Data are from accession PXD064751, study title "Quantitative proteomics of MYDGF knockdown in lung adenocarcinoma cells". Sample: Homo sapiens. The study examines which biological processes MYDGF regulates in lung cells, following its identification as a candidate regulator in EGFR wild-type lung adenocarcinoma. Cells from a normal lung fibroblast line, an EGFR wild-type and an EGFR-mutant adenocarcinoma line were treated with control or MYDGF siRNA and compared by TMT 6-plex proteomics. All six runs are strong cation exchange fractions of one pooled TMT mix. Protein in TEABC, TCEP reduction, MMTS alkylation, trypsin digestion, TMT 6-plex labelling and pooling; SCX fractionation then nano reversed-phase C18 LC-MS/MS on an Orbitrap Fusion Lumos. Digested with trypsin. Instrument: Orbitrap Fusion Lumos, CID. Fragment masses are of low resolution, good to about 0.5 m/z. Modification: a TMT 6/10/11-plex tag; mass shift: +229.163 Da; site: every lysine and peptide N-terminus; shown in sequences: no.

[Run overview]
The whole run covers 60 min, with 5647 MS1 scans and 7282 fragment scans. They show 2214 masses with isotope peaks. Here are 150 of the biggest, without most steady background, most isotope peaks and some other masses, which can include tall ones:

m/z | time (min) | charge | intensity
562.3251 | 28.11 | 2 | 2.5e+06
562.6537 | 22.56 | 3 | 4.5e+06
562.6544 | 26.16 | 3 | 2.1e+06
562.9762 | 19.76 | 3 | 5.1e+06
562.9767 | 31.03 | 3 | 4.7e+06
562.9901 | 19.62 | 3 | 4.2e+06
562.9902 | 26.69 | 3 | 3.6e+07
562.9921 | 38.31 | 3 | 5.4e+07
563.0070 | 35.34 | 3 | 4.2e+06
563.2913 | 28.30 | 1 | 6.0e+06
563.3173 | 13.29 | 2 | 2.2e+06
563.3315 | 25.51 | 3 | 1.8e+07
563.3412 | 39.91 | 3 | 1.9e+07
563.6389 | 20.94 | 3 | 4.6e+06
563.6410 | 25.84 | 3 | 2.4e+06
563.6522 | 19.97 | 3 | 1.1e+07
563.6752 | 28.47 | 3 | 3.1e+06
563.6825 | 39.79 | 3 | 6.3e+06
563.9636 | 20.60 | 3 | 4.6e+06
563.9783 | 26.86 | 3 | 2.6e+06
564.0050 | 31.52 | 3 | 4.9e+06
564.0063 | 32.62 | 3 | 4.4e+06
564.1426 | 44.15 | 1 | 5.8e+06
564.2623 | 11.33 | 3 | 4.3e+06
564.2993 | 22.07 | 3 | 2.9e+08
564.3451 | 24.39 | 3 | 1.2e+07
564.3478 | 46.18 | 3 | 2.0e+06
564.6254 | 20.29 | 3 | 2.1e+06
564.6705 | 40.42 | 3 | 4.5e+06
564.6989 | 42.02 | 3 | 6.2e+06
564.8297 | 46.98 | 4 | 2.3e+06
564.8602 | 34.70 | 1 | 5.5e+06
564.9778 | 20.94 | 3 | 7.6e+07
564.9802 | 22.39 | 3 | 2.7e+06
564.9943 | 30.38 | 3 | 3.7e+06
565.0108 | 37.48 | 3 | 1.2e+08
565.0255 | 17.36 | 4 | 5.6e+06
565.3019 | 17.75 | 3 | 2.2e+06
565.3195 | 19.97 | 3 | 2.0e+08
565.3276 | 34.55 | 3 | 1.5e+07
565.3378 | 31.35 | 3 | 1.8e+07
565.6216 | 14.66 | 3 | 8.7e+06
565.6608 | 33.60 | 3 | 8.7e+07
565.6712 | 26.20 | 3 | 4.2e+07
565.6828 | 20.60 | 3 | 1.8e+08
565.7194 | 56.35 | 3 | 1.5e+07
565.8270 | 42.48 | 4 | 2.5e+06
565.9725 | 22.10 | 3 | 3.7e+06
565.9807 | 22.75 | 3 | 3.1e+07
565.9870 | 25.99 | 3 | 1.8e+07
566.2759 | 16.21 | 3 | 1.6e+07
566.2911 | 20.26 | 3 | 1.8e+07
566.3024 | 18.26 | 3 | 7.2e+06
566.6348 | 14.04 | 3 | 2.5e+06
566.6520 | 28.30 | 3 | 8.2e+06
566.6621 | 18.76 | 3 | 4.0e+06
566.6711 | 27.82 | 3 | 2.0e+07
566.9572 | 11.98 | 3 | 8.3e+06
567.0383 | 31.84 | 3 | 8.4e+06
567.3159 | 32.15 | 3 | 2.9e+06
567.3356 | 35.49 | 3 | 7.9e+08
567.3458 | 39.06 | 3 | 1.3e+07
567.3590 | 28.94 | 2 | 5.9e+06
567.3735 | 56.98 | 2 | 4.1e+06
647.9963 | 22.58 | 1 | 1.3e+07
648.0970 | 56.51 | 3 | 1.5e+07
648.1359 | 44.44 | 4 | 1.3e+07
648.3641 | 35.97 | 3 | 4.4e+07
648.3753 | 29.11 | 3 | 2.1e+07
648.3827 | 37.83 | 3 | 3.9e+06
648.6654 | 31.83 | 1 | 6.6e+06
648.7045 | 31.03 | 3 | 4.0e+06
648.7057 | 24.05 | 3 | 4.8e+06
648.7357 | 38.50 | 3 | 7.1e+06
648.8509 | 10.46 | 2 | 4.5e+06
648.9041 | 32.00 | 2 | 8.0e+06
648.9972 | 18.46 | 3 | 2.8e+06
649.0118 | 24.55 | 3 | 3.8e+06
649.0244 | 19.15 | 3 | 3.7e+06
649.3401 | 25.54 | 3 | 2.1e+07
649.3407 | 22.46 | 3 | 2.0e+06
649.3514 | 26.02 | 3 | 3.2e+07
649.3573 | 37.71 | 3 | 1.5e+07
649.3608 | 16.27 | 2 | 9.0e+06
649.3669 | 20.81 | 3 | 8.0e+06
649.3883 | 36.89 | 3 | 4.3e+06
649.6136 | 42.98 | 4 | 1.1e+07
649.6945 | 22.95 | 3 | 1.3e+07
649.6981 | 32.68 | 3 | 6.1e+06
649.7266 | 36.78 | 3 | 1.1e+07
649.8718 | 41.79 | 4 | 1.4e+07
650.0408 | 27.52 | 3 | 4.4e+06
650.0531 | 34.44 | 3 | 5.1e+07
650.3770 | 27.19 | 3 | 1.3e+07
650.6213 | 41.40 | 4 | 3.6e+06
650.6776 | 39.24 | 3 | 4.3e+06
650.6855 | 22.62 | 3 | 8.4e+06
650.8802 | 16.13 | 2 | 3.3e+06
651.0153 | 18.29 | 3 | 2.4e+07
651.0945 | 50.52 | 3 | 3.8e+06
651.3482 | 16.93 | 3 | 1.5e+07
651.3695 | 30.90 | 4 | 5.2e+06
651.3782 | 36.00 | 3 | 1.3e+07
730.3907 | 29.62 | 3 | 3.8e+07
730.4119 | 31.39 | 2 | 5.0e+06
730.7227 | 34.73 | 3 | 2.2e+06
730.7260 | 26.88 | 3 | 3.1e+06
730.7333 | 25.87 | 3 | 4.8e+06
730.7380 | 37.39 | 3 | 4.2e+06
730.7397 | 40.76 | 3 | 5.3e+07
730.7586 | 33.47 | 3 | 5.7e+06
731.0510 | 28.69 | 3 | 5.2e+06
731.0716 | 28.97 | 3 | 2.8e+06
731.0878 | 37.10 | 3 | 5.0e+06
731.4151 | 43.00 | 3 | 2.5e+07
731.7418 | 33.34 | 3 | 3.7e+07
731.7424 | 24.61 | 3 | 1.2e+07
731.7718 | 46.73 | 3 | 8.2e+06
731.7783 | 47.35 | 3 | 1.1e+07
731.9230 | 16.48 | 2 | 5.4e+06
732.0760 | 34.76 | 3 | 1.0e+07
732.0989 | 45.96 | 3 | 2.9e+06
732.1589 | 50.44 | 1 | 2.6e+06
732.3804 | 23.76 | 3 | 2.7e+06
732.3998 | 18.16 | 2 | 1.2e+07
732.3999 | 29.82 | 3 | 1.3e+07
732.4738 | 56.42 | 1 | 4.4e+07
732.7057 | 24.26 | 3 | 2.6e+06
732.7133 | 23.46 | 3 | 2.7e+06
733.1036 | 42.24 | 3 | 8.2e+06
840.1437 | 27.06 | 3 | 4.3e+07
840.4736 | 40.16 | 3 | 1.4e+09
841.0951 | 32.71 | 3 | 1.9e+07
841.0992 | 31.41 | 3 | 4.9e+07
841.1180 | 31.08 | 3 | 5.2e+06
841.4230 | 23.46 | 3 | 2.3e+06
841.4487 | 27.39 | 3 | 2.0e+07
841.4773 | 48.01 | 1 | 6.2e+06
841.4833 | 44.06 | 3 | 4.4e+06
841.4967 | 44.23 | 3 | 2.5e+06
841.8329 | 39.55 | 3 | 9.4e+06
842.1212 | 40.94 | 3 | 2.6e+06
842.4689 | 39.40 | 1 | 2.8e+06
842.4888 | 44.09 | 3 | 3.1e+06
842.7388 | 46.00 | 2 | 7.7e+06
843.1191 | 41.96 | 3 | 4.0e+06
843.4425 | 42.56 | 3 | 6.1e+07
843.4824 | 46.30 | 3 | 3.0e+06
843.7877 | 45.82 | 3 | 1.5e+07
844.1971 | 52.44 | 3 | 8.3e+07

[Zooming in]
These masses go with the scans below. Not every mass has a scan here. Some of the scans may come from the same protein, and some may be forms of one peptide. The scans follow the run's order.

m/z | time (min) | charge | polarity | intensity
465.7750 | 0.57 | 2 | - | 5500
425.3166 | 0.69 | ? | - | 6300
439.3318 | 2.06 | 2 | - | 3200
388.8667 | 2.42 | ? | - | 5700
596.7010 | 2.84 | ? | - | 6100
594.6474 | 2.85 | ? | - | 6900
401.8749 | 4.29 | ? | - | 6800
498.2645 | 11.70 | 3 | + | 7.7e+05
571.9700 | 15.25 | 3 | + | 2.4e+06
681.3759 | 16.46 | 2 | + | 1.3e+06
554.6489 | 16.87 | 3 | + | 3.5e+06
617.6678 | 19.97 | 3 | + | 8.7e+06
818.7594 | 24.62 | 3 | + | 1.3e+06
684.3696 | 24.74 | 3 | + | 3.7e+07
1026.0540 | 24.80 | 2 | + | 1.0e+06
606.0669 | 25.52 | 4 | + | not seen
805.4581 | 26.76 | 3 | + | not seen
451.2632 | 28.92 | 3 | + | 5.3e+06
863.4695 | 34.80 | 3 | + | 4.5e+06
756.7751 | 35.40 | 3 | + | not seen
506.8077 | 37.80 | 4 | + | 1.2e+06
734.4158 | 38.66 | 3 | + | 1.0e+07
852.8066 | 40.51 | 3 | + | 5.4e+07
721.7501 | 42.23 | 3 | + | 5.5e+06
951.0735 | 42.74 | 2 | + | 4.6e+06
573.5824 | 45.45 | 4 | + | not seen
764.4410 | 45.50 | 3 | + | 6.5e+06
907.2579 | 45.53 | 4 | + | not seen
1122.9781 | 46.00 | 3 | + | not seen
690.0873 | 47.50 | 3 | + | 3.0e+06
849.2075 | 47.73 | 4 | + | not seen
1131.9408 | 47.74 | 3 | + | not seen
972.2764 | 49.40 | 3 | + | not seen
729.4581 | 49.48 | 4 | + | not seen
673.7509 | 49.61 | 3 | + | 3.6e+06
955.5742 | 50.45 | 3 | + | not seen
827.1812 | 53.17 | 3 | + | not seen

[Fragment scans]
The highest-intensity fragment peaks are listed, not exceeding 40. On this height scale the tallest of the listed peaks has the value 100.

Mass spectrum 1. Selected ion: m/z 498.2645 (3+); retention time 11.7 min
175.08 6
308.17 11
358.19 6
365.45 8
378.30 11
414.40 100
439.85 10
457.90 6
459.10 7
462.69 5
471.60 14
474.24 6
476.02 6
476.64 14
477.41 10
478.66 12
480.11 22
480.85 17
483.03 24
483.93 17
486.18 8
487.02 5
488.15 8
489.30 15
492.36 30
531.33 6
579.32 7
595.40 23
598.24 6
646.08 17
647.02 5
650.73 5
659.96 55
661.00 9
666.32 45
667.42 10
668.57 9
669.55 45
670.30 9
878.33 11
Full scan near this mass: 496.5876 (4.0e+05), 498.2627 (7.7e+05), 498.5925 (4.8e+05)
Matched peaks:
  175.08 y1
  579.32 y4
  666.32 y5
  878.33 y7
  439.85 y7²⁺
  358.19 b1
  459.10 b2
  308.17 b3²⁺
  414.40 b5²⁺
  457.90 b6²⁺
  531.33 b7²⁺
  595.40 b8²⁺
  659.96 b9²⁺
  598.24 b3-NH3
  650.73 b9-H2O²⁺
  492.36 precursor-H2O³⁺
  667.42 y5 iso1
Interpretation: QTRPDSFQER
Reliability: 0.99

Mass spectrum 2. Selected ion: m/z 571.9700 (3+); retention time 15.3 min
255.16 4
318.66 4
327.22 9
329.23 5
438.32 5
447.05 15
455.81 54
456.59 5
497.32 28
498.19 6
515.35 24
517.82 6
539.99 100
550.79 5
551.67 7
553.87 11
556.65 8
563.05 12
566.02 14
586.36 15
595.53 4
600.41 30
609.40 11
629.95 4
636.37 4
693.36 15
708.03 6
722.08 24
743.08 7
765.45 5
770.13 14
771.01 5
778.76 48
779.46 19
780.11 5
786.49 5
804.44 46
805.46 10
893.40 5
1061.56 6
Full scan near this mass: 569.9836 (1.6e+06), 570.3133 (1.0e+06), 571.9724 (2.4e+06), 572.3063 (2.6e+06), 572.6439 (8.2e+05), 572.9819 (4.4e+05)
Matched peaks:
  497.32 y5
  327.22 y6²⁺
  455.81 y8²⁺
  600.41 y10²⁺
  693.36 y12²⁺
  329.23 b1
  515.35 b3
  586.36 b4
  804.44 b5
  1061.56 b7
  609.40 b8²⁺
  722.08 b11²⁺
  255.16 y2-NH3
  636.37 y6-NH3
  765.45 y7-NH3
  447.05 y8-H2O²⁺
  786.49 b5-H2O
  566.02 precursor-H2O³⁺
  498.19 y5 iso1
  805.46 b5 iso1
Interpretation: VGEAW(+31.99)QERPGAPR
Reliability: 0.90

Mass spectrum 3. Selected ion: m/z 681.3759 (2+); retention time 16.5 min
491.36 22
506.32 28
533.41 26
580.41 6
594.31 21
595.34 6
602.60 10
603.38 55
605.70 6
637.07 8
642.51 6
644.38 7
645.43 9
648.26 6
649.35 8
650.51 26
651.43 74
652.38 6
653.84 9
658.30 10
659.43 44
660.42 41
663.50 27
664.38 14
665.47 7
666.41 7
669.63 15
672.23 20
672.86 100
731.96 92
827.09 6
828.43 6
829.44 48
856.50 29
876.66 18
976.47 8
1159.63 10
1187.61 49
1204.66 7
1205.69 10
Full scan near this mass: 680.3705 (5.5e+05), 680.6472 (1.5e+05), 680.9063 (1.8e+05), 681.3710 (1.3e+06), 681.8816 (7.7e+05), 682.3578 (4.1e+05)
Matched peaks:
  506.32 y4
  829.44 y7
  533.41 b2
  856.50 b5
  1187.61 b8
  594.31 b8²⁺
  828.43 a5
  1159.63 a8
  672.86 precursor-H2O²⁺
Interpretation: FRPPETTER
Reliability: 0.90

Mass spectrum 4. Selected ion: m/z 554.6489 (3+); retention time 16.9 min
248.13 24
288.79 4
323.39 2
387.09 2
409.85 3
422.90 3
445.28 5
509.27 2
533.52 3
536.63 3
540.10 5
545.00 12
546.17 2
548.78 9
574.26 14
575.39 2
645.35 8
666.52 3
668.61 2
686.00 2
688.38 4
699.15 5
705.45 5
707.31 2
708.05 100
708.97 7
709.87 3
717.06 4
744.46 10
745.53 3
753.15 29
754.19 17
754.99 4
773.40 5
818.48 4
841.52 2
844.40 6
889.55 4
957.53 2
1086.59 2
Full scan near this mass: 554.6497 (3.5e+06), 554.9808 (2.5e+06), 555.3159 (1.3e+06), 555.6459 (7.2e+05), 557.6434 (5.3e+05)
Matched peaks:
  818.48 y6
  409.85 y6²⁺
  889.55 y7
  445.28 y7²⁺
  645.35 b3
  323.39 b3²⁺
  773.40 b4
  844.40 b5
  422.90 b5²⁺
  666.52 b9²⁺
  744.46 b10²⁺
  1086.59 b7-H2O
  548.78 precursor-H2O³⁺
Interpretation: MQRQAPYNIRR
Reliability: 0.99

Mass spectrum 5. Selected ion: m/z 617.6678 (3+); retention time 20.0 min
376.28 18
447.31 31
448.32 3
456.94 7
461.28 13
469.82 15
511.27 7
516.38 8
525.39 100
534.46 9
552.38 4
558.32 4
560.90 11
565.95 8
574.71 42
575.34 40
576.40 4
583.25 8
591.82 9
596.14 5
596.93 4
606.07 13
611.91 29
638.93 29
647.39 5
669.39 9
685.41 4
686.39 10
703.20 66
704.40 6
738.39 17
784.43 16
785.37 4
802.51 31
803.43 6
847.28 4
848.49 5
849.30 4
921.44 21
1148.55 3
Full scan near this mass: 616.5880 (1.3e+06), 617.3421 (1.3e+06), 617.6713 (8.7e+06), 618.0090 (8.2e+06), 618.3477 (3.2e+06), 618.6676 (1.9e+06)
Matched peaks:
  376.28 y1
  447.31 y2
  575.34 y3
  802.51 y5
  534.46 y7²⁺
  591.82 y8²⁺
  669.39 b3
  784.43 b4
  921.44 b5
  461.28 b5²⁺
  525.39 b6²⁺
  1148.55 b7
  574.71 b7²⁺
  638.93 b8²⁺
  703.20 b9²⁺
  738.39 b10²⁺
  558.32 y3-NH3
  685.41 y4-H2O
  686.39 y4-NH3
  647.39 y9-H2O²⁺
  516.38 b6-H2O²⁺
  565.95 b7-H2O²⁺
  611.91 precursor-H2O³⁺
  448.32 y2 iso1
  576.40 y3 iso1
  785.37 b4 iso1
  803.43 y5 iso1
Interpretation: YFEDHQVQQAK
Reliability: 0.99

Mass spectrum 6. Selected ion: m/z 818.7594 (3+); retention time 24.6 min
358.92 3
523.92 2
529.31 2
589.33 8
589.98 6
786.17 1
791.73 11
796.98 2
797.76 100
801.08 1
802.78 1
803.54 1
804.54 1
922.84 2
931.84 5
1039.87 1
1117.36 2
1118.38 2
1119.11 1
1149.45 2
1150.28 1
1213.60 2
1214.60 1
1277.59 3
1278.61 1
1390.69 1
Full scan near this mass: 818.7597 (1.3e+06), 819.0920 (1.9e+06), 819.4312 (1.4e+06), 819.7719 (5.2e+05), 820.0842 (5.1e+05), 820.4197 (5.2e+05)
Matched peaks:
  589.33 y6²⁺
  931.84 y12²⁺
  1277.59 b9
  1390.69 b10
  1278.61 b9 iso1
Interpretation: M(+15.99)TDQEAIQDLW(+31.99)QWRK
Reliability: 0.25
Runners-up: M(+15.99)TDQEAIQDLWQW(+31.99)RK (0.15)
Localization is not certain.

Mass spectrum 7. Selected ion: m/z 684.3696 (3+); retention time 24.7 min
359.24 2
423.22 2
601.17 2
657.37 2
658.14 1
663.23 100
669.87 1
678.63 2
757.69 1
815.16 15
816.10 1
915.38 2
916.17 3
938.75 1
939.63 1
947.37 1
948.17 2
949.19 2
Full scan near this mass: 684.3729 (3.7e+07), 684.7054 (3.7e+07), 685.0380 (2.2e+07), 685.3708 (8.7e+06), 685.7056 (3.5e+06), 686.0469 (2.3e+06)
Matched peaks:
  815.16 b10²⁺
Interpretation: LEEIKENAQDTM(+15.99)R
Reliability: 0.90

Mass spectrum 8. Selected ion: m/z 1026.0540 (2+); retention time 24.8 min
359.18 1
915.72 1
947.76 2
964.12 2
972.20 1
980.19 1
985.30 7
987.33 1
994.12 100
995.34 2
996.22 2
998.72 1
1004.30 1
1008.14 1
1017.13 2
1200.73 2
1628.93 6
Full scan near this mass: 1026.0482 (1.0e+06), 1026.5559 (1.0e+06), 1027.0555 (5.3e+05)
Matched peaks:
  1200.73 b6
  1628.93 b10
  1017.13 precursor-H2O²⁺
Interpretation: LEEIKENAQDTM(+15.99)R
Reliability: 0.90

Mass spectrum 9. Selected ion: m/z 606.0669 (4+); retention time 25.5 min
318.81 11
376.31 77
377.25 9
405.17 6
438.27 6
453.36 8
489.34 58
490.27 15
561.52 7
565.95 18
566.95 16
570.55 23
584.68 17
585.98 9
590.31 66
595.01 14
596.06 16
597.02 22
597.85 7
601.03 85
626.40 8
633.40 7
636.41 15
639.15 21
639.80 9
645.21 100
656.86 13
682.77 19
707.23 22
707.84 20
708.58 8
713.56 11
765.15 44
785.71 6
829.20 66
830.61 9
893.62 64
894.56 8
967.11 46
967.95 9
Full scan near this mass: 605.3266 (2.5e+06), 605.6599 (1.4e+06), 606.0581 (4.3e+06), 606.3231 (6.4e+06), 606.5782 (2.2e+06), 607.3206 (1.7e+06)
Matched peaks:
  376.31 y1
  489.34 y2
  636.41 y3
  318.81 y3²⁺
  561.52 y7²⁺
  601.03 y13³⁺
  639.15 y14³⁺
  707.23 b10²⁺
  765.15 b11²⁺
  829.20 b12²⁺
  967.11 b14²⁺
  893.62 b13²⁺ or y5
  377.25 y1 iso1
Interpretation: YNNPAM(+15.99)LHNIDQEM(+15.99)LK
Reliability: 0.99

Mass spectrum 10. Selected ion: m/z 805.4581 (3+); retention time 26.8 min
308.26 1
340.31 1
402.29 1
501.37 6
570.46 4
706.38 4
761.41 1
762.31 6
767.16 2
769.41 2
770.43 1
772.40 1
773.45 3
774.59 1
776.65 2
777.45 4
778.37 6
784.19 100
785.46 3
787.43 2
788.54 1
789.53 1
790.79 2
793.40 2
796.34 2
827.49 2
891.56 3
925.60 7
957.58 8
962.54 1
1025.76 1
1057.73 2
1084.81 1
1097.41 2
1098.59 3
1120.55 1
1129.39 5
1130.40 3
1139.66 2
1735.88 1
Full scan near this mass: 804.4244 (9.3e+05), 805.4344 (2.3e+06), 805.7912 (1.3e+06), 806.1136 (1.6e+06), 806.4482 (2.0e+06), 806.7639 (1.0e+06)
Matched peaks:
  891.56 y5
  962.54 y6
  957.58 y15²⁺
  1057.73 y17²⁺
  402.29 b2
  501.37 b3
  1139.66 b9
  762.31 b13²⁺
  1735.88 b15
  777.45 y4-NH3
Interpretation: ATVPLQSNVIEAAPDM(+15.99)KR
Reliability: 0.90

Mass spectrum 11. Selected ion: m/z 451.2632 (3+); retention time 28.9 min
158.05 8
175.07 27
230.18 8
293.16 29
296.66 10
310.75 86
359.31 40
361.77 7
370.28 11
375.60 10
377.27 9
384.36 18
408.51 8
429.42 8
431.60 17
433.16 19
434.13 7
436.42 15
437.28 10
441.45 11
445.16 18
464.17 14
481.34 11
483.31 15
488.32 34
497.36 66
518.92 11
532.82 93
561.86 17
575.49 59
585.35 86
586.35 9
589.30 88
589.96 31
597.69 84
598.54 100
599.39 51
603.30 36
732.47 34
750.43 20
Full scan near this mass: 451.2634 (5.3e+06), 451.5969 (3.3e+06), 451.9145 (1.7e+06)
Matched peaks:
  175.07 y1
  359.31 y3
  585.35 y5
  293.16 y5²⁺
  732.47 y6
  377.27 b1
  464.17 b2
  310.75 b3²⁺
  384.36 b4²⁺
  433.16 b5²⁺
  497.36 b6²⁺
  532.82 b7²⁺
  589.30 b8²⁺
  750.43 b4-NH3
  488.32 y4 or y8²⁺
  586.35 y5 iso1
Interpretation: FSRFPEALR
Reliability: 0.99

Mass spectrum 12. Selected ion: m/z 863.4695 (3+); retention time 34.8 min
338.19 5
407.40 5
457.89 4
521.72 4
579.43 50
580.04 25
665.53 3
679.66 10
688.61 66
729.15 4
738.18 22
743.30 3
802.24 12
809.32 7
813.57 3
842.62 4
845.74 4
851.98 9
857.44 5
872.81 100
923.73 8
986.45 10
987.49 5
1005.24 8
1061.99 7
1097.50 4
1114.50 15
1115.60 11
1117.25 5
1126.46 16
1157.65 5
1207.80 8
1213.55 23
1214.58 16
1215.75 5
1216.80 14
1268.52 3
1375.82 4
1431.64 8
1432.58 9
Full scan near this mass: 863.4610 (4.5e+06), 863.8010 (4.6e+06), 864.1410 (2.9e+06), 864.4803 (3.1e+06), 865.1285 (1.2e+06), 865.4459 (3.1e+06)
Matched peaks:
  338.19 y2
  743.30 y5
  857.44 y6
  986.45 y7
  1114.50 y8
  1213.55 y9
  1431.64 y10
  813.57 b3
  407.40 b3²⁺
  457.89 b4²⁺
  1157.65 b6
  579.43 b6²⁺
  1375.82 b7
  688.61 b7²⁺
  738.18 b8²⁺
  802.24 b9²⁺
  923.73 b11²⁺
  1005.24 b12²⁺
  1126.46 b14²⁺
  1207.80 b15²⁺
  1097.50 y8-NH3
  729.15 b8-H2O²⁺
  1117.25 b14-H2O²⁺
  987.49 y7 iso1
  1115.60 y8 iso1
  1214.58 y9 iso1
Interpretation: KLLTQDW(+31.99)VQENYLEYR
Reliability: 0.90

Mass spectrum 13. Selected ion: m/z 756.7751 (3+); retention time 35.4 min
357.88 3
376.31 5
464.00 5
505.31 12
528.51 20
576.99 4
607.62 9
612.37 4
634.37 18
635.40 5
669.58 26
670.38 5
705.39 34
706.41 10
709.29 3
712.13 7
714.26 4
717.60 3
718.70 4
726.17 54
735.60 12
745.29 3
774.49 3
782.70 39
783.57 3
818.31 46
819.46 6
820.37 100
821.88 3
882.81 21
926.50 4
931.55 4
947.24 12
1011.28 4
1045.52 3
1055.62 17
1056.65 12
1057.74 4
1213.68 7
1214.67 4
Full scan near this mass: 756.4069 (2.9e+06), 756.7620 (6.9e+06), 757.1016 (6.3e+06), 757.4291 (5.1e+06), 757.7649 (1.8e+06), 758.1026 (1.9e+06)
Matched peaks:
  376.31 y1
  505.31 y2
  634.37 y3
  705.39 y4
  931.55 y6
  1045.52 y7
  1213.68 y9
  607.62 y9²⁺
  714.26 b5
  357.88 b5²⁺
  926.50 b7
  464.00 b7²⁺
  1055.62 b8
  528.51 b8²⁺
  576.99 b9²⁺
  612.37 b10²⁺
  669.58 b11²⁺
  726.17 b12²⁺
  782.70 b13²⁺
  882.81 b15²⁺
  947.24 b16²⁺
  818.31 b14²⁺ or y5
  635.40 y3 iso1
  706.41 y4 iso1
  1056.65 b8 iso1
  1214.67 y9 iso1
Interpretation: RAAGEVLEPANLLAEEK
Reliability: 0.99

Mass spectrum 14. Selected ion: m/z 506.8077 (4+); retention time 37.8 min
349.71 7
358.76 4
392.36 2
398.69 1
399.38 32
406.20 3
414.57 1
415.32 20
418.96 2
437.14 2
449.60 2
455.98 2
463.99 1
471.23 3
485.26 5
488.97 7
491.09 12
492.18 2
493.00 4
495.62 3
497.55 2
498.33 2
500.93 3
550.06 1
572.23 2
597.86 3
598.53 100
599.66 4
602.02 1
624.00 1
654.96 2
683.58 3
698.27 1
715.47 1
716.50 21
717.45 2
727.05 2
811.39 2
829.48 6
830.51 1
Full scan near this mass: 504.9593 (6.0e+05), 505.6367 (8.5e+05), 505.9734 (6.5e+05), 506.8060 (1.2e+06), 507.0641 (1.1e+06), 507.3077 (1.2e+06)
Matched peaks:
  598.53 y8²⁺
  399.38 y8³⁺
  683.58 y10²⁺
  572.23 b4
  716.50 b6
  829.48 b7
  415.32 b7²⁺
  811.39 b7-H2O
  717.45 b6 iso1
  830.51 b7 iso1
Interpretation: EAAASGLPLM(+15.99)VIIHK
Reliability: 0.99

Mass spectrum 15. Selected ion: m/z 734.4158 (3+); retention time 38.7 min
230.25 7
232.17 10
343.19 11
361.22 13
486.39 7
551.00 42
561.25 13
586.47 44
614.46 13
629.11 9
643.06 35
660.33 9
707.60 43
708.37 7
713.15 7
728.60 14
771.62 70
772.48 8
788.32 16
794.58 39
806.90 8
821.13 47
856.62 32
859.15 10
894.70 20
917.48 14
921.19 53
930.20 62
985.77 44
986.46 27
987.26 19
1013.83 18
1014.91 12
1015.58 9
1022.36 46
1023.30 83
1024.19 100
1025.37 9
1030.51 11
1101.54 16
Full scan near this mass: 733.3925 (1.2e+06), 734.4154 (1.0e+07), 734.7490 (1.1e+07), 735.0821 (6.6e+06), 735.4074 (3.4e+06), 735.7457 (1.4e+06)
Matched peaks:
  232.17 y2
  361.22 y3
  561.25 y5
  660.33 y6
  788.32 y7
  917.48 y8
  1030.51 y9
  1101.54 y10
  794.58 y12²⁺
  859.15 y13²⁺
  894.70 y14²⁺
  930.20 y15²⁺
  614.46 b4
  486.39 b5²⁺
  586.47 b7²⁺
  643.06 b8²⁺
  707.60 b9²⁺
  771.62 b10²⁺
  821.13 b11²⁺
  856.62 b12²⁺
  921.19 b13²⁺
  985.77 b14²⁺
  343.19 b1 or y3-H2O
  551.00 b6²⁺ or y10²⁺
  728.60 precursor-H2O³⁺
Interpretation: LAAEKEALEQVAEEGR
Reliability: 0.99

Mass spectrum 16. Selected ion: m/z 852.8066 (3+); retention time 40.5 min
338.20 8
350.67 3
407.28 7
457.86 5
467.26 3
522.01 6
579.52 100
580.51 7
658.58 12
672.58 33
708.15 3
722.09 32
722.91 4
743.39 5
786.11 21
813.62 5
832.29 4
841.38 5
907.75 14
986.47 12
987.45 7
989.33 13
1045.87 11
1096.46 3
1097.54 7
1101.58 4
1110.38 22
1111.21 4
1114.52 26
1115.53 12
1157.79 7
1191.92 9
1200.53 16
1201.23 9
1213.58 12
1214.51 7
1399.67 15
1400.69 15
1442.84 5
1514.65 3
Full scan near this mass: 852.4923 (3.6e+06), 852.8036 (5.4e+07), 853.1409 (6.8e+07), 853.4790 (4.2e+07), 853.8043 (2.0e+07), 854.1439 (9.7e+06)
Relative to scan 12, this peptide measures about 31.99 Da lighter. Shared peaks include scan 12's b4²⁺, b6, b6²⁺, y2, y5, y7, y8 and y9. Shifted by that mass, divided by the ion's charge: scan 12's b8²⁺ to 722.09, b9²⁺ to 786.11, b11²⁺ to 907.75, b12²⁺ to 989.33, b14²⁺ to 1110.38.
Matched peaks:
  338.20 y2
  467.26 y3
  743.39 y5
  986.47 y7
  1114.52 y8
  1213.58 y9
  1399.67 y10
  1514.65 y11
  350.67 b2²⁺
  813.62 b3
  407.28 b3²⁺
  457.86 b4²⁺
  522.01 b5²⁺
  1157.79 b6
  579.52 b6²⁺
  1442.84 b8
  722.09 b8²⁺
  786.11 b9²⁺
  907.75 b11²⁺
  989.33 b12²⁺
  1045.87 b13²⁺
  1110.38 b14²⁺
  1191.92 b15²⁺
  1096.46 y8-H2O
  1097.54 y8-NH3
  672.58 a2 or b7²⁺
  987.45 y7 iso1
  1115.53 y8 iso1
  1214.51 y9 iso1
  1400.69 y10 iso1
Interpretation: KLLTQDWVQENYLEYR
Reliability: 0.99

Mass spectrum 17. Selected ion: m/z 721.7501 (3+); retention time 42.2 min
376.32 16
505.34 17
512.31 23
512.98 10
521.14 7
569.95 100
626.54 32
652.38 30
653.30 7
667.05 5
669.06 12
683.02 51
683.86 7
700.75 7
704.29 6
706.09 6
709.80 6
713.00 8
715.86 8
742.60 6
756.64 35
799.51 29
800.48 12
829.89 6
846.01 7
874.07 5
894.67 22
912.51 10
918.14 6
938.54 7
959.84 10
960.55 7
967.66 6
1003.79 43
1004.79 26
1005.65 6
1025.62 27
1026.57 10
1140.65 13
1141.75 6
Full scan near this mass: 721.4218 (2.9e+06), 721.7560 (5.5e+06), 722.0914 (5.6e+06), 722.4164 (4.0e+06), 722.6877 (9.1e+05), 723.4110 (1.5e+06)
Matched peaks:
  376.32 y1
  505.34 y2
  652.38 y3
  799.51 y4
  912.51 y5
  1025.62 y6
  1140.65 y7
  846.01 y12²⁺
  512.31 b7²⁺
  569.95 b8²⁺
  626.54 b9²⁺
  683.02 b10²⁺
  756.64 b11²⁺
  829.89 b12²⁺
  894.67 b13²⁺
  715.86 precursor-H2O³⁺
  653.30 y3 iso1
  800.48 y4 iso1
  1026.57 y6 iso1
  1141.75 y7 iso1
Interpretation: SRPPLQDDLLFFEK
Reliability: 0.99

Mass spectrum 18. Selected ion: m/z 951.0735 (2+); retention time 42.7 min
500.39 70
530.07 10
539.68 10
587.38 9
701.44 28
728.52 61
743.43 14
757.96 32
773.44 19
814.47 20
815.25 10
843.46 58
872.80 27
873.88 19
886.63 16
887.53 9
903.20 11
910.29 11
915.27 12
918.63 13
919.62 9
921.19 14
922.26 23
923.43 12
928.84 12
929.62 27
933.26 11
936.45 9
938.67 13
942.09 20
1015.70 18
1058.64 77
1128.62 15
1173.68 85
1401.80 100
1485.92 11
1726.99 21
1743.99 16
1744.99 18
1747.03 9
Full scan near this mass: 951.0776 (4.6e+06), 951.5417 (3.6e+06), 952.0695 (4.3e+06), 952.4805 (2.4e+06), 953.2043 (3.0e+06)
Matched peaks:
  500.39 y4
  728.52 y6
  843.46 y7
  1015.70 y9
  1128.62 y10
  1485.92 y11
  743.43 y11²⁺
  773.44 b2
  886.63 b3
  1058.64 b5
  1173.68 b6
  587.38 b6²⁺
  1401.80 b8
  701.44 b8²⁺
  757.96 b9²⁺
  814.47 b10²⁺
  1726.99 b11
  942.09 precursor-H2O²⁺
  887.53 b3 iso1
Interpretation: WKLGDDIDLIVR
Reliability: 0.99

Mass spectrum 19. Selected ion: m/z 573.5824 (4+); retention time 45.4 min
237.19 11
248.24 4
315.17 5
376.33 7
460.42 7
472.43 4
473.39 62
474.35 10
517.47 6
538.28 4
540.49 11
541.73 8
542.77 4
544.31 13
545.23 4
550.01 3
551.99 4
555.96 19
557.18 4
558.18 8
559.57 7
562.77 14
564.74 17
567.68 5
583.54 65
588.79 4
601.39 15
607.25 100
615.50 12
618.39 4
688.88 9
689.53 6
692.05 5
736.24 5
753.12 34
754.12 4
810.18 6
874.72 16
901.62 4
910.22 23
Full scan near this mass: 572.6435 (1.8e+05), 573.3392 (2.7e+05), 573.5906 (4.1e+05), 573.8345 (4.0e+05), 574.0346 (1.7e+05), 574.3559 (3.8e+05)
Matched peaks:
  376.33 y1
  473.39 y2
  237.19 y2²⁺
  544.31 y3
  460.42 b6²⁺
  615.50 b8²⁺
  688.88 b9²⁺
  753.12 b10²⁺
  810.18 b11²⁺
  874.72 b12²⁺
  910.22 b13²⁺
  474.35 y2 iso1
  545.23 y3 iso1
Interpretation: LQHVLVYFFQNEAPK
Reliability: 0.99

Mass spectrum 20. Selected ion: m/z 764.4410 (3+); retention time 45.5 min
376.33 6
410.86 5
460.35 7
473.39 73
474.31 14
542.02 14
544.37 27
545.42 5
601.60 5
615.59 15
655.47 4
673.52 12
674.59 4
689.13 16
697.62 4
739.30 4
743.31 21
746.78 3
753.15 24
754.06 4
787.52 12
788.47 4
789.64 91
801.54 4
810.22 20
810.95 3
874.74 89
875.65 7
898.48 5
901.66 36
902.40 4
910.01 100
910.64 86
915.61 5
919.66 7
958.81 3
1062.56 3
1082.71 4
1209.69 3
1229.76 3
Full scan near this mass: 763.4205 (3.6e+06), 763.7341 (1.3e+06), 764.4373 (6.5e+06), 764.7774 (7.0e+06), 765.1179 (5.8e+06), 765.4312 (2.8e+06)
Same neutral mass as scan 19, in a different charge state and at about the same time. Recurring here: scan 19's b9²⁺, b10²⁺, b11²⁺, b12²⁺, b13²⁺, y1, y2 and y3.
Matched peaks:
  376.33 y1
  473.39 y2
  544.37 y3
  673.52 y4
  787.52 y5
  915.61 y6
  1062.56 y7
  1209.69 y8
  410.86 b5²⁺
  919.66 b6
  460.35 b6²⁺
  1082.71 b7
  542.02 b7²⁺
  1229.76 b8
  615.59 b8²⁺
  689.13 b9²⁺
  753.15 b10²⁺
  810.22 b11²⁺
  874.74 b12²⁺
  910.01 b13²⁺
  958.81 b14²⁺
  655.47 y4-H2O
  898.48 y6-NH3
  474.31 y2 iso1
  545.42 y3 iso1
  674.59 y4 iso1
  788.47 y5 iso1
Interpretation: LQHVLVYFFQNEAPK
Reliability: 0.99

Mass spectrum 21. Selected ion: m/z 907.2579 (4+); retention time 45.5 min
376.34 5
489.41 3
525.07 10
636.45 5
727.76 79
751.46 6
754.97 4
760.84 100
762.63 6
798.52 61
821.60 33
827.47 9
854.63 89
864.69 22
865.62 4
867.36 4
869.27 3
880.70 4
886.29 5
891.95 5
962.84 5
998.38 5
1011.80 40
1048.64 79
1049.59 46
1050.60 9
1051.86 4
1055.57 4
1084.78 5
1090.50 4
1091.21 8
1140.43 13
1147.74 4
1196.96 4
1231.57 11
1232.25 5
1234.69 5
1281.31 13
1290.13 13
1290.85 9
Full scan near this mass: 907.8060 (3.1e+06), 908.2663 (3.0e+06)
Matched peaks:
  489.41 y2
  751.46 y4
  880.70 y5
  1048.64 y7
  525.07 y7²⁺
  1147.74 y8
  1234.69 y9
  762.63 b9²⁺
  864.69 b11²⁺
  962.84 b13²⁺
  998.38 b14²⁺
  1090.50 b16²⁺
  1140.43 b17²⁺
  1196.96 b18²⁺
  1231.57 b19-H2O²⁺ or b19-NH3²⁺
  1290.13 y22²⁺ or b20²⁺
  1049.59 y7 iso1
Interpretation: LKEM(+15.99)AEAYLGM(+15.99)PVANAVISVPAEFDLK
Reliability: 0.99

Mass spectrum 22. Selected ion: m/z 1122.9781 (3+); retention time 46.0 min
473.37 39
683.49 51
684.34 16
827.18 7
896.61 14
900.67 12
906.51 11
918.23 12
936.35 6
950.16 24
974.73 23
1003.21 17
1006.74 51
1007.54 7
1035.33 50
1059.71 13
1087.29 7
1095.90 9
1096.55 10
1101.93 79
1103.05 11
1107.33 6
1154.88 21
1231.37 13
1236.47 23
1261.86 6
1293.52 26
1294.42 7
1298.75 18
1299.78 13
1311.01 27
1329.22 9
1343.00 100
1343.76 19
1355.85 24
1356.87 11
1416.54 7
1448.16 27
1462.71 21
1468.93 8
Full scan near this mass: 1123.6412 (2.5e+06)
Matched peaks:
  473.37 y2
  683.49 y4
  896.61 y6
  1059.71 y7
  1298.75 y10
  1355.85 y11
  1468.93 y12
  1231.37 y18²⁺
  1462.71 y22²⁺
  906.51 b6
  827.18 b10²⁺
  900.67 b11²⁺
  950.16 b12²⁺
  1006.74 b13²⁺
  1035.33 b14²⁺
  1154.88 b17²⁺
  1236.47 b18²⁺
  1293.52 b19²⁺
  1343.00 b20²⁺
  1448.16 b22²⁺
  684.34 y4 iso1
  1299.78 y10 iso1
  1356.87 y11 iso1
Interpretation: TIPYSDKLFEM(+15.99)VLGPAAYNVPLPK
Reliability: 0.99

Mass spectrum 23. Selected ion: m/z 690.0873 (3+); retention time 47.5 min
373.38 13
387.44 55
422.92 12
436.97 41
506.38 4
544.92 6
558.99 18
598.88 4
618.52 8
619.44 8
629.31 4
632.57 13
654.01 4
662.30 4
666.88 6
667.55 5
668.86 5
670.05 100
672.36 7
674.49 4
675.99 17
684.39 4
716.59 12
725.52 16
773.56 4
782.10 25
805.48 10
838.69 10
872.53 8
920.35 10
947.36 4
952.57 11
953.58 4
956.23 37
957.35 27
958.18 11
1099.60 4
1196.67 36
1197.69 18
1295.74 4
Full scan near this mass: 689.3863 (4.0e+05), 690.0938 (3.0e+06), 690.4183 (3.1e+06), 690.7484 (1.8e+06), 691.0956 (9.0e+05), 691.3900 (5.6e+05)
Matched peaks:
  506.38 y4
  619.44 y5
  805.48 y7
  952.57 y8
  1196.67 y10
  598.88 y10²⁺
  1295.74 y11
  773.56 b3
  387.44 b3²⁺
  872.53 b4
  436.97 b4²⁺
  558.99 b6²⁺
  632.57 b7²⁺
  675.99 b8²⁺
  725.52 b9²⁺
  782.10 b10²⁺
  838.69 b11²⁺
  666.88 b8-H2O²⁺
  716.59 b9-H2O²⁺
  684.39 precursor-H2O³⁺
  953.58 y8 iso1
  1197.69 y10 iso1
Interpretation: GKEVPFFSVLLFAR
Reliability: 0.99

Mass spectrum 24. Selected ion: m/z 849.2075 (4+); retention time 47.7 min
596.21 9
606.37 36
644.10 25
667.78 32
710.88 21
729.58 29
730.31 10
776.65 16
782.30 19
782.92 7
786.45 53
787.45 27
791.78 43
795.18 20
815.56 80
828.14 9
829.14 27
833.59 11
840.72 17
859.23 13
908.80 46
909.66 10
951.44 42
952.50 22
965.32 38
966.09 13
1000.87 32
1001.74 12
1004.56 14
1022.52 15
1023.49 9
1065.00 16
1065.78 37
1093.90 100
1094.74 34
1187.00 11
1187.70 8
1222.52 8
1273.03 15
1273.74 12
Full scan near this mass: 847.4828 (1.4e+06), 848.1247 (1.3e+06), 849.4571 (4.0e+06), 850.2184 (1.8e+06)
Matched peaks:
  951.44 y8
  1022.52 y9
  795.18 b9²⁺
  859.23 b10²⁺
  908.80 b11²⁺
  965.32 b12²⁺
  1000.87 b13²⁺
  1065.00 b14²⁺
  1093.90 b15²⁺
  1187.00 b16²⁺
  1222.52 b17²⁺
  1273.03 b18²⁺
  1004.56 y9-H2O
  786.45 a3
  952.50 y8 iso1
  1023.49 y9 iso1
Interpretation: INKVDM(+15.99)QWVQVLAEGWATPLNGFM(+15.99)R
Reliability: 0.90

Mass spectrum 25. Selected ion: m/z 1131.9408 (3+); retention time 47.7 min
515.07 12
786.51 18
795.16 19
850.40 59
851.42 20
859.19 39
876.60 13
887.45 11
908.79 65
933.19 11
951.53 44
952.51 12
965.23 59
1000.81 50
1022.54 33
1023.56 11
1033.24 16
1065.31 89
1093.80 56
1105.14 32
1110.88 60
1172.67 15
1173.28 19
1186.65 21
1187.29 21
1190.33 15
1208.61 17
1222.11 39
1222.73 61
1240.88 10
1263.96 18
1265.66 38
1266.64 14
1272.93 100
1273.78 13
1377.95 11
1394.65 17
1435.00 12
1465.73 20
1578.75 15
The same neutral mass as scan 24, in a different charge state and at about the same time. Recurring here: that scan's b13²⁺, b14²⁺, b15²⁺, b16²⁺, b17²⁺, b18²⁺, y8 and y9.
Matched peaks:
  850.40 y7
  951.53 y8
  1022.54 y9
  1208.61 y10
  1265.66 y11
  1394.65 y12
  1465.73 y13
  1578.75 y14
  1240.88 y21²⁺
  515.07 b5²⁺
  795.16 b9²⁺
  859.19 b10²⁺
  908.79 b11²⁺
  965.23 b12²⁺
  1000.81 b13²⁺
  1065.31 b14²⁺
  1093.80 b15²⁺
  1186.65 b16²⁺
  1222.11 b17²⁺
  1272.93 b18²⁺
  1377.95 b20²⁺
  1435.00 b21²⁺
  1263.96 b18-H2O²⁺
  851.42 y7 iso1
  952.51 y8 iso1
  1023.56 y9 iso1
  1266.64 y11 iso1
Interpretation: INKVDM(+15.99)QWVQVLAEGWATPLNGFM(+15.99)R
Reliability: 0.99

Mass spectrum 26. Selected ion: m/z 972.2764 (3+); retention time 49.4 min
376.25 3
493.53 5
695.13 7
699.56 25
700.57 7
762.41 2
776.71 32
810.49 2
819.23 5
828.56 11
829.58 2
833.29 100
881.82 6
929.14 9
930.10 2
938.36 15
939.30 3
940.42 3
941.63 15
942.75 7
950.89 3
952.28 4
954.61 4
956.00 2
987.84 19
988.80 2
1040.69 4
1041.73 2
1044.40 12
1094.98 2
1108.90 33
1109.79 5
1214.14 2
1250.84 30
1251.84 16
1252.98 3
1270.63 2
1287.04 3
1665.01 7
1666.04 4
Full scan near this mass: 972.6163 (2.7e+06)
Matched peaks:
  376.25 y1
  699.56 y4
  828.56 y5
  941.63 y6
  1040.69 y7
  1250.84 y9
  1287.04 y18²⁺
  493.53 b5²⁺
  695.13 b8²⁺
  776.71 b9²⁺
  1665.01 b10
  833.29 b10²⁺
  881.82 b11²⁺
  938.36 b12²⁺
  987.84 b13²⁺
  1044.40 b14²⁺
  1108.90 b15²⁺
  810.49 y5-H2O
  929.14 b12-H2O²⁺
  700.57 y4 iso1
  829.58 y5 iso1
  942.75 y6 iso1
  1041.73 y7 iso1
  1251.84 y9 iso1
  1666.04 b10 iso1
Interpretation: ILGKDFQQYLPLVIEPLIK
Reliability: 0.99

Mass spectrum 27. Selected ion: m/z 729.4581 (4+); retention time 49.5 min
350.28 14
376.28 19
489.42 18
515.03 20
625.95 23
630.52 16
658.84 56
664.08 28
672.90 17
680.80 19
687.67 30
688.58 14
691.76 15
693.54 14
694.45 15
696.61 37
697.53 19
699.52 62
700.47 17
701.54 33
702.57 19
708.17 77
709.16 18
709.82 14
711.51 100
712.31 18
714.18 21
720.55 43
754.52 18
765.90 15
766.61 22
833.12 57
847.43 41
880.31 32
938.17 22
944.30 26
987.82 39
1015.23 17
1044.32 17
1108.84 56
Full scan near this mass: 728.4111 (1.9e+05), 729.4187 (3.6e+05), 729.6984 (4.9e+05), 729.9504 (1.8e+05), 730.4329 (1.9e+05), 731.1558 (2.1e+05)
Same neutral mass as scan 26, in a different charge state and at about the same time. Recurring here: that scan's b10²⁺, b12²⁺, b13²⁺, b14²⁺, b15²⁺, y1 and y4.
Matched peaks:
  376.28 y1
  489.42 y2
  699.52 y4
  350.28 y4²⁺
  625.95 y9²⁺
  833.12 b10²⁺
  938.17 b12²⁺
  987.82 b13²⁺
  1044.32 b14²⁺
  1108.84 b15²⁺
  700.47 y4 iso1
Interpretation: ILGKDFQQYLPLVIEPLIK
Reliability: 0.99

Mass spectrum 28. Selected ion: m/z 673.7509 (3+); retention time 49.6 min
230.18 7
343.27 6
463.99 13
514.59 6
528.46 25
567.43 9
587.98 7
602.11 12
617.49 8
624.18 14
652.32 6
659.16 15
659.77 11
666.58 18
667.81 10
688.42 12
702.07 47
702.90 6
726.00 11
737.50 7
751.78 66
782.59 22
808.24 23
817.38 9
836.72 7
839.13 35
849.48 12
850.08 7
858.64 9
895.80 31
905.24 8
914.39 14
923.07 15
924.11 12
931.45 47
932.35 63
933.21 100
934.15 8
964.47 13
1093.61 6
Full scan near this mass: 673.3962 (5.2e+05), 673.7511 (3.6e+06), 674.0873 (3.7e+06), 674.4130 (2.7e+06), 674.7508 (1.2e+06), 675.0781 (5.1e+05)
Matched peaks:
  617.49 y5
  688.42 y6
  817.38 y7
  964.47 y8
  1093.61 y9
  726.00 y10²⁺
  782.59 y11²⁺
  839.13 y12²⁺
  343.27 b1
  463.99 b4²⁺
  528.46 b5²⁺
  602.11 b6²⁺
  666.58 b7²⁺
  702.07 b8²⁺
  751.78 b9²⁺
  808.24 b10²⁺
  858.64 b11²⁺
  923.07 b12²⁺
  849.48 b11-H2O²⁺
Interpretation: LLLKEFEAVLTER
Reliability: 0.99

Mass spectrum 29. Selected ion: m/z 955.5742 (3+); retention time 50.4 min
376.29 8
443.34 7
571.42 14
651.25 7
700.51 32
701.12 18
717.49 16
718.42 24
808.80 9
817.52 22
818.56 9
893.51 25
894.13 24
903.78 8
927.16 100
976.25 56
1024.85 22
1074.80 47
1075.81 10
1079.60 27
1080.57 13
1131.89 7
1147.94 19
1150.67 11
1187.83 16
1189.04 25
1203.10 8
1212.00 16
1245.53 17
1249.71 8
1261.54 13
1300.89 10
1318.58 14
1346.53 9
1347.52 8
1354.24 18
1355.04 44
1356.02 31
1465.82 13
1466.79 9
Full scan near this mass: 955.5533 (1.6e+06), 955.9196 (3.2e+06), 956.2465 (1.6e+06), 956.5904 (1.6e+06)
Matched peaks:
  376.29 y1
  717.49 y4
  1187.83 y6
  1300.89 y7
  651.25 y7²⁺
  808.80 y10²⁺
  893.51 y12²⁺
  1024.85 y14²⁺
  1147.94 y16²⁺
  1212.00 y17²⁺
  1261.54 y18²⁺
  443.34 b2
  571.42 b3
  718.42 b4
  817.52 b5
  1079.60 b7
  1150.67 b8
  1249.71 b9
  1465.82 b11
  1131.89 b16²⁺
  1189.04 b17²⁺
  1245.53 b18²⁺
  700.51 y8²⁺ or b4-H2O
  1074.80 y5 or b15²⁺
  818.56 b5 iso1
  1080.57 b7 iso1
  1466.79 b11 iso1
Interpretation: NVQFVFDAVTDVIIKNNLK
Reliability: 0.99

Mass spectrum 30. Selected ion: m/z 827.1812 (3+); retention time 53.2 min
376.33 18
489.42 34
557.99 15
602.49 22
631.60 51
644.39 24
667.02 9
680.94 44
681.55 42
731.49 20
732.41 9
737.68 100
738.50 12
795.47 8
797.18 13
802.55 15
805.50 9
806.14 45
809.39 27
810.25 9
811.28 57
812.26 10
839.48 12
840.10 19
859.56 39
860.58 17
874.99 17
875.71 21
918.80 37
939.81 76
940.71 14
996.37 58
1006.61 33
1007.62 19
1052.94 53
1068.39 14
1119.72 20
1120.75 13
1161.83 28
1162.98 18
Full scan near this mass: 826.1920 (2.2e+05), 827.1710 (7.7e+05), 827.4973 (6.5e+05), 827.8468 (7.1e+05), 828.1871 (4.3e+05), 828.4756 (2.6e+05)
Matched peaks:
  376.33 y1
  489.42 y2
  602.49 y3
  731.49 y4
  802.55 y5
  859.56 y6
  1006.61 y7
  1119.72 y8
  918.80 y12²⁺
  1068.39 y15²⁺
  644.39 b4
  557.99 b6²⁺
  631.60 b7²⁺
  680.94 b8²⁺
  737.68 b9²⁺
  811.28 b10²⁺
  839.48 b11²⁺
  874.99 b12²⁺
  939.81 b13²⁺
  996.37 b14²⁺
  1052.94 b15²⁺
  732.41 y4 iso1
  860.58 y6 iso1
  1007.62 y7 iso1
  1120.75 y8 iso1
Interpretation: N(+0.98)AIDKLFVLFGAEILK
Reliability: 0.90

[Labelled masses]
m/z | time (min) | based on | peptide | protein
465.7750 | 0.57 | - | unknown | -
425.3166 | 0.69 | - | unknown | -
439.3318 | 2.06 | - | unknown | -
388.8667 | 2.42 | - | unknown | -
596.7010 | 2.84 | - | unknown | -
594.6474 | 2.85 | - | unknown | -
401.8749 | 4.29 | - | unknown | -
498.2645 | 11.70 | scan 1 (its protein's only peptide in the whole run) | QTRPDSFQER | MYPN (rests on one peptide)
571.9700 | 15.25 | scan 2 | VGEAW(+31.99)QERPGAPR | ZNF185 (or a close relative)
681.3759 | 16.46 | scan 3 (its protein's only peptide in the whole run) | FRPPETTER | IPO9 (rests on one peptide)
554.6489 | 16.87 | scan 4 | MQRQAPYNIRR | ZNF185
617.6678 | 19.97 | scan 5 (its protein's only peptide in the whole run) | YFEDHQVQQAK | SAMD9 (rests on one peptide)
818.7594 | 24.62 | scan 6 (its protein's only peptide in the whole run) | M(+15.99)TDQEAIQDLW(+31.99)QWRK (only a guess) | NPM1, if the peptide is right (rests on one peptide)
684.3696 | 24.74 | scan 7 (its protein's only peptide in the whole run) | LEEIKENAQDTM(+15.99)R | TOR1AIP2 (rests on one peptide)
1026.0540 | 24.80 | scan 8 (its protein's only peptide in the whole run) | LEEIKENAQDTM(+15.99)R | TOR1AIP2 (rests on one peptide)
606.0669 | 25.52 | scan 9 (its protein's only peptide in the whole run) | YNNPAM(+15.99)LHNIDQEM(+15.99)LK | COPS3 (rests on one peptide)
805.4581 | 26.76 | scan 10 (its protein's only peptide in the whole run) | ATVPLQSNVIEAAPDM(+15.99)KR | DNAJC13 (rests on one peptide)
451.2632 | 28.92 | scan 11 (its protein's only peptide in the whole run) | FSRFPEALR | PSMD2 (rests on one peptide)
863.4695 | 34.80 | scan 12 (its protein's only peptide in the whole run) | KLLTQDW(+31.99)VQENYLEYR | MAGEA4 (or a close relative) (rests on one peptide)
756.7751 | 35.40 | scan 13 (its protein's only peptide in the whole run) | RAAGEVLEPANLLAEEK | ATP6V1D (rests on one peptide)
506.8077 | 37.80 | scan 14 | EAAASGLPLM(+15.99)VIIHK | TXNDC12
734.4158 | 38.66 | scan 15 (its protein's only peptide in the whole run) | LAAEKEALEQVAEEGR | ITPRIP (rests on one peptide)
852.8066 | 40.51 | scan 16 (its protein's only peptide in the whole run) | KLLTQDWVQENYLEYR | MAGEA4 (or a close relative) (rests on one peptide)
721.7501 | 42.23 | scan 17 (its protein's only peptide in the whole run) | SRPPLQDDLLFFEK | MTFR1 (rests on one peptide)
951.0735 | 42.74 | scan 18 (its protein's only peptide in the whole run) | WKLGDDIDLIVR | EIF3D (rests on one peptide)
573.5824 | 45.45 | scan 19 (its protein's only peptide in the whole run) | LQHVLVYFFQNEAPK | USP28 (rests on one peptide)
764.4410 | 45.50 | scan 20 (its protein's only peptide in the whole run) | LQHVLVYFFQNEAPK | USP28 (rests on one peptide)
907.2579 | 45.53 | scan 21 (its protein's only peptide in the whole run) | LKEM(+15.99)AEAYLGM(+15.99)PVANAVISVPAEFDLK | HSPA13 (rests on one peptide)
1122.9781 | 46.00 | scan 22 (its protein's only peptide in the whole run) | TIPYSDKLFEM(+15.99)VLGPAAYNVPLPK | IMMT (rests on one peptide)
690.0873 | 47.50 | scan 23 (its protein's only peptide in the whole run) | GKEVPFFSVLLFAR | OTULIN (rests on one peptide)
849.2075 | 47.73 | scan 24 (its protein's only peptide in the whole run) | INKVDM(+15.99)QWVQVLAEGWATPLNGFM(+15.99)R | PAPSS1 (rests on one peptide)
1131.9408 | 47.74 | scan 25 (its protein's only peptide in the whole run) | INKVDM(+15.99)QWVQVLAEGWATPLNGFM(+15.99)R | PAPSS1 (rests on one peptide)
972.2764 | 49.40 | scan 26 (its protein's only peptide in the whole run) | ILGKDFQQYLPLVIEPLIK | RANBP6 (rests on one peptide)
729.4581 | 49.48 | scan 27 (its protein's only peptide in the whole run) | ILGKDFQQYLPLVIEPLIK | RANBP6 (rests on one peptide)
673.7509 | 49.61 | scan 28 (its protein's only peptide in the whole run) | LLLKEFEAVLTER | CCDC127 (rests on one peptide)
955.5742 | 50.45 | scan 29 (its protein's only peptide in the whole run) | NVQFVFDAVTDVIIKNNLK | GNAI3 (or a close relative) (rests on one peptide)
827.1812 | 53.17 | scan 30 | N(+0.98)AIDKLFVLFGAEILK | TALDO1

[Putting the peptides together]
- Scans 2 and 4: 2 peptides of Isoform 2 of Zinc finger protein 185 (ZNF185, O15231-2). These scans cover residues 1-11 and 180-192 of its 452 residues. 1 of the peptides could also come from a close relative.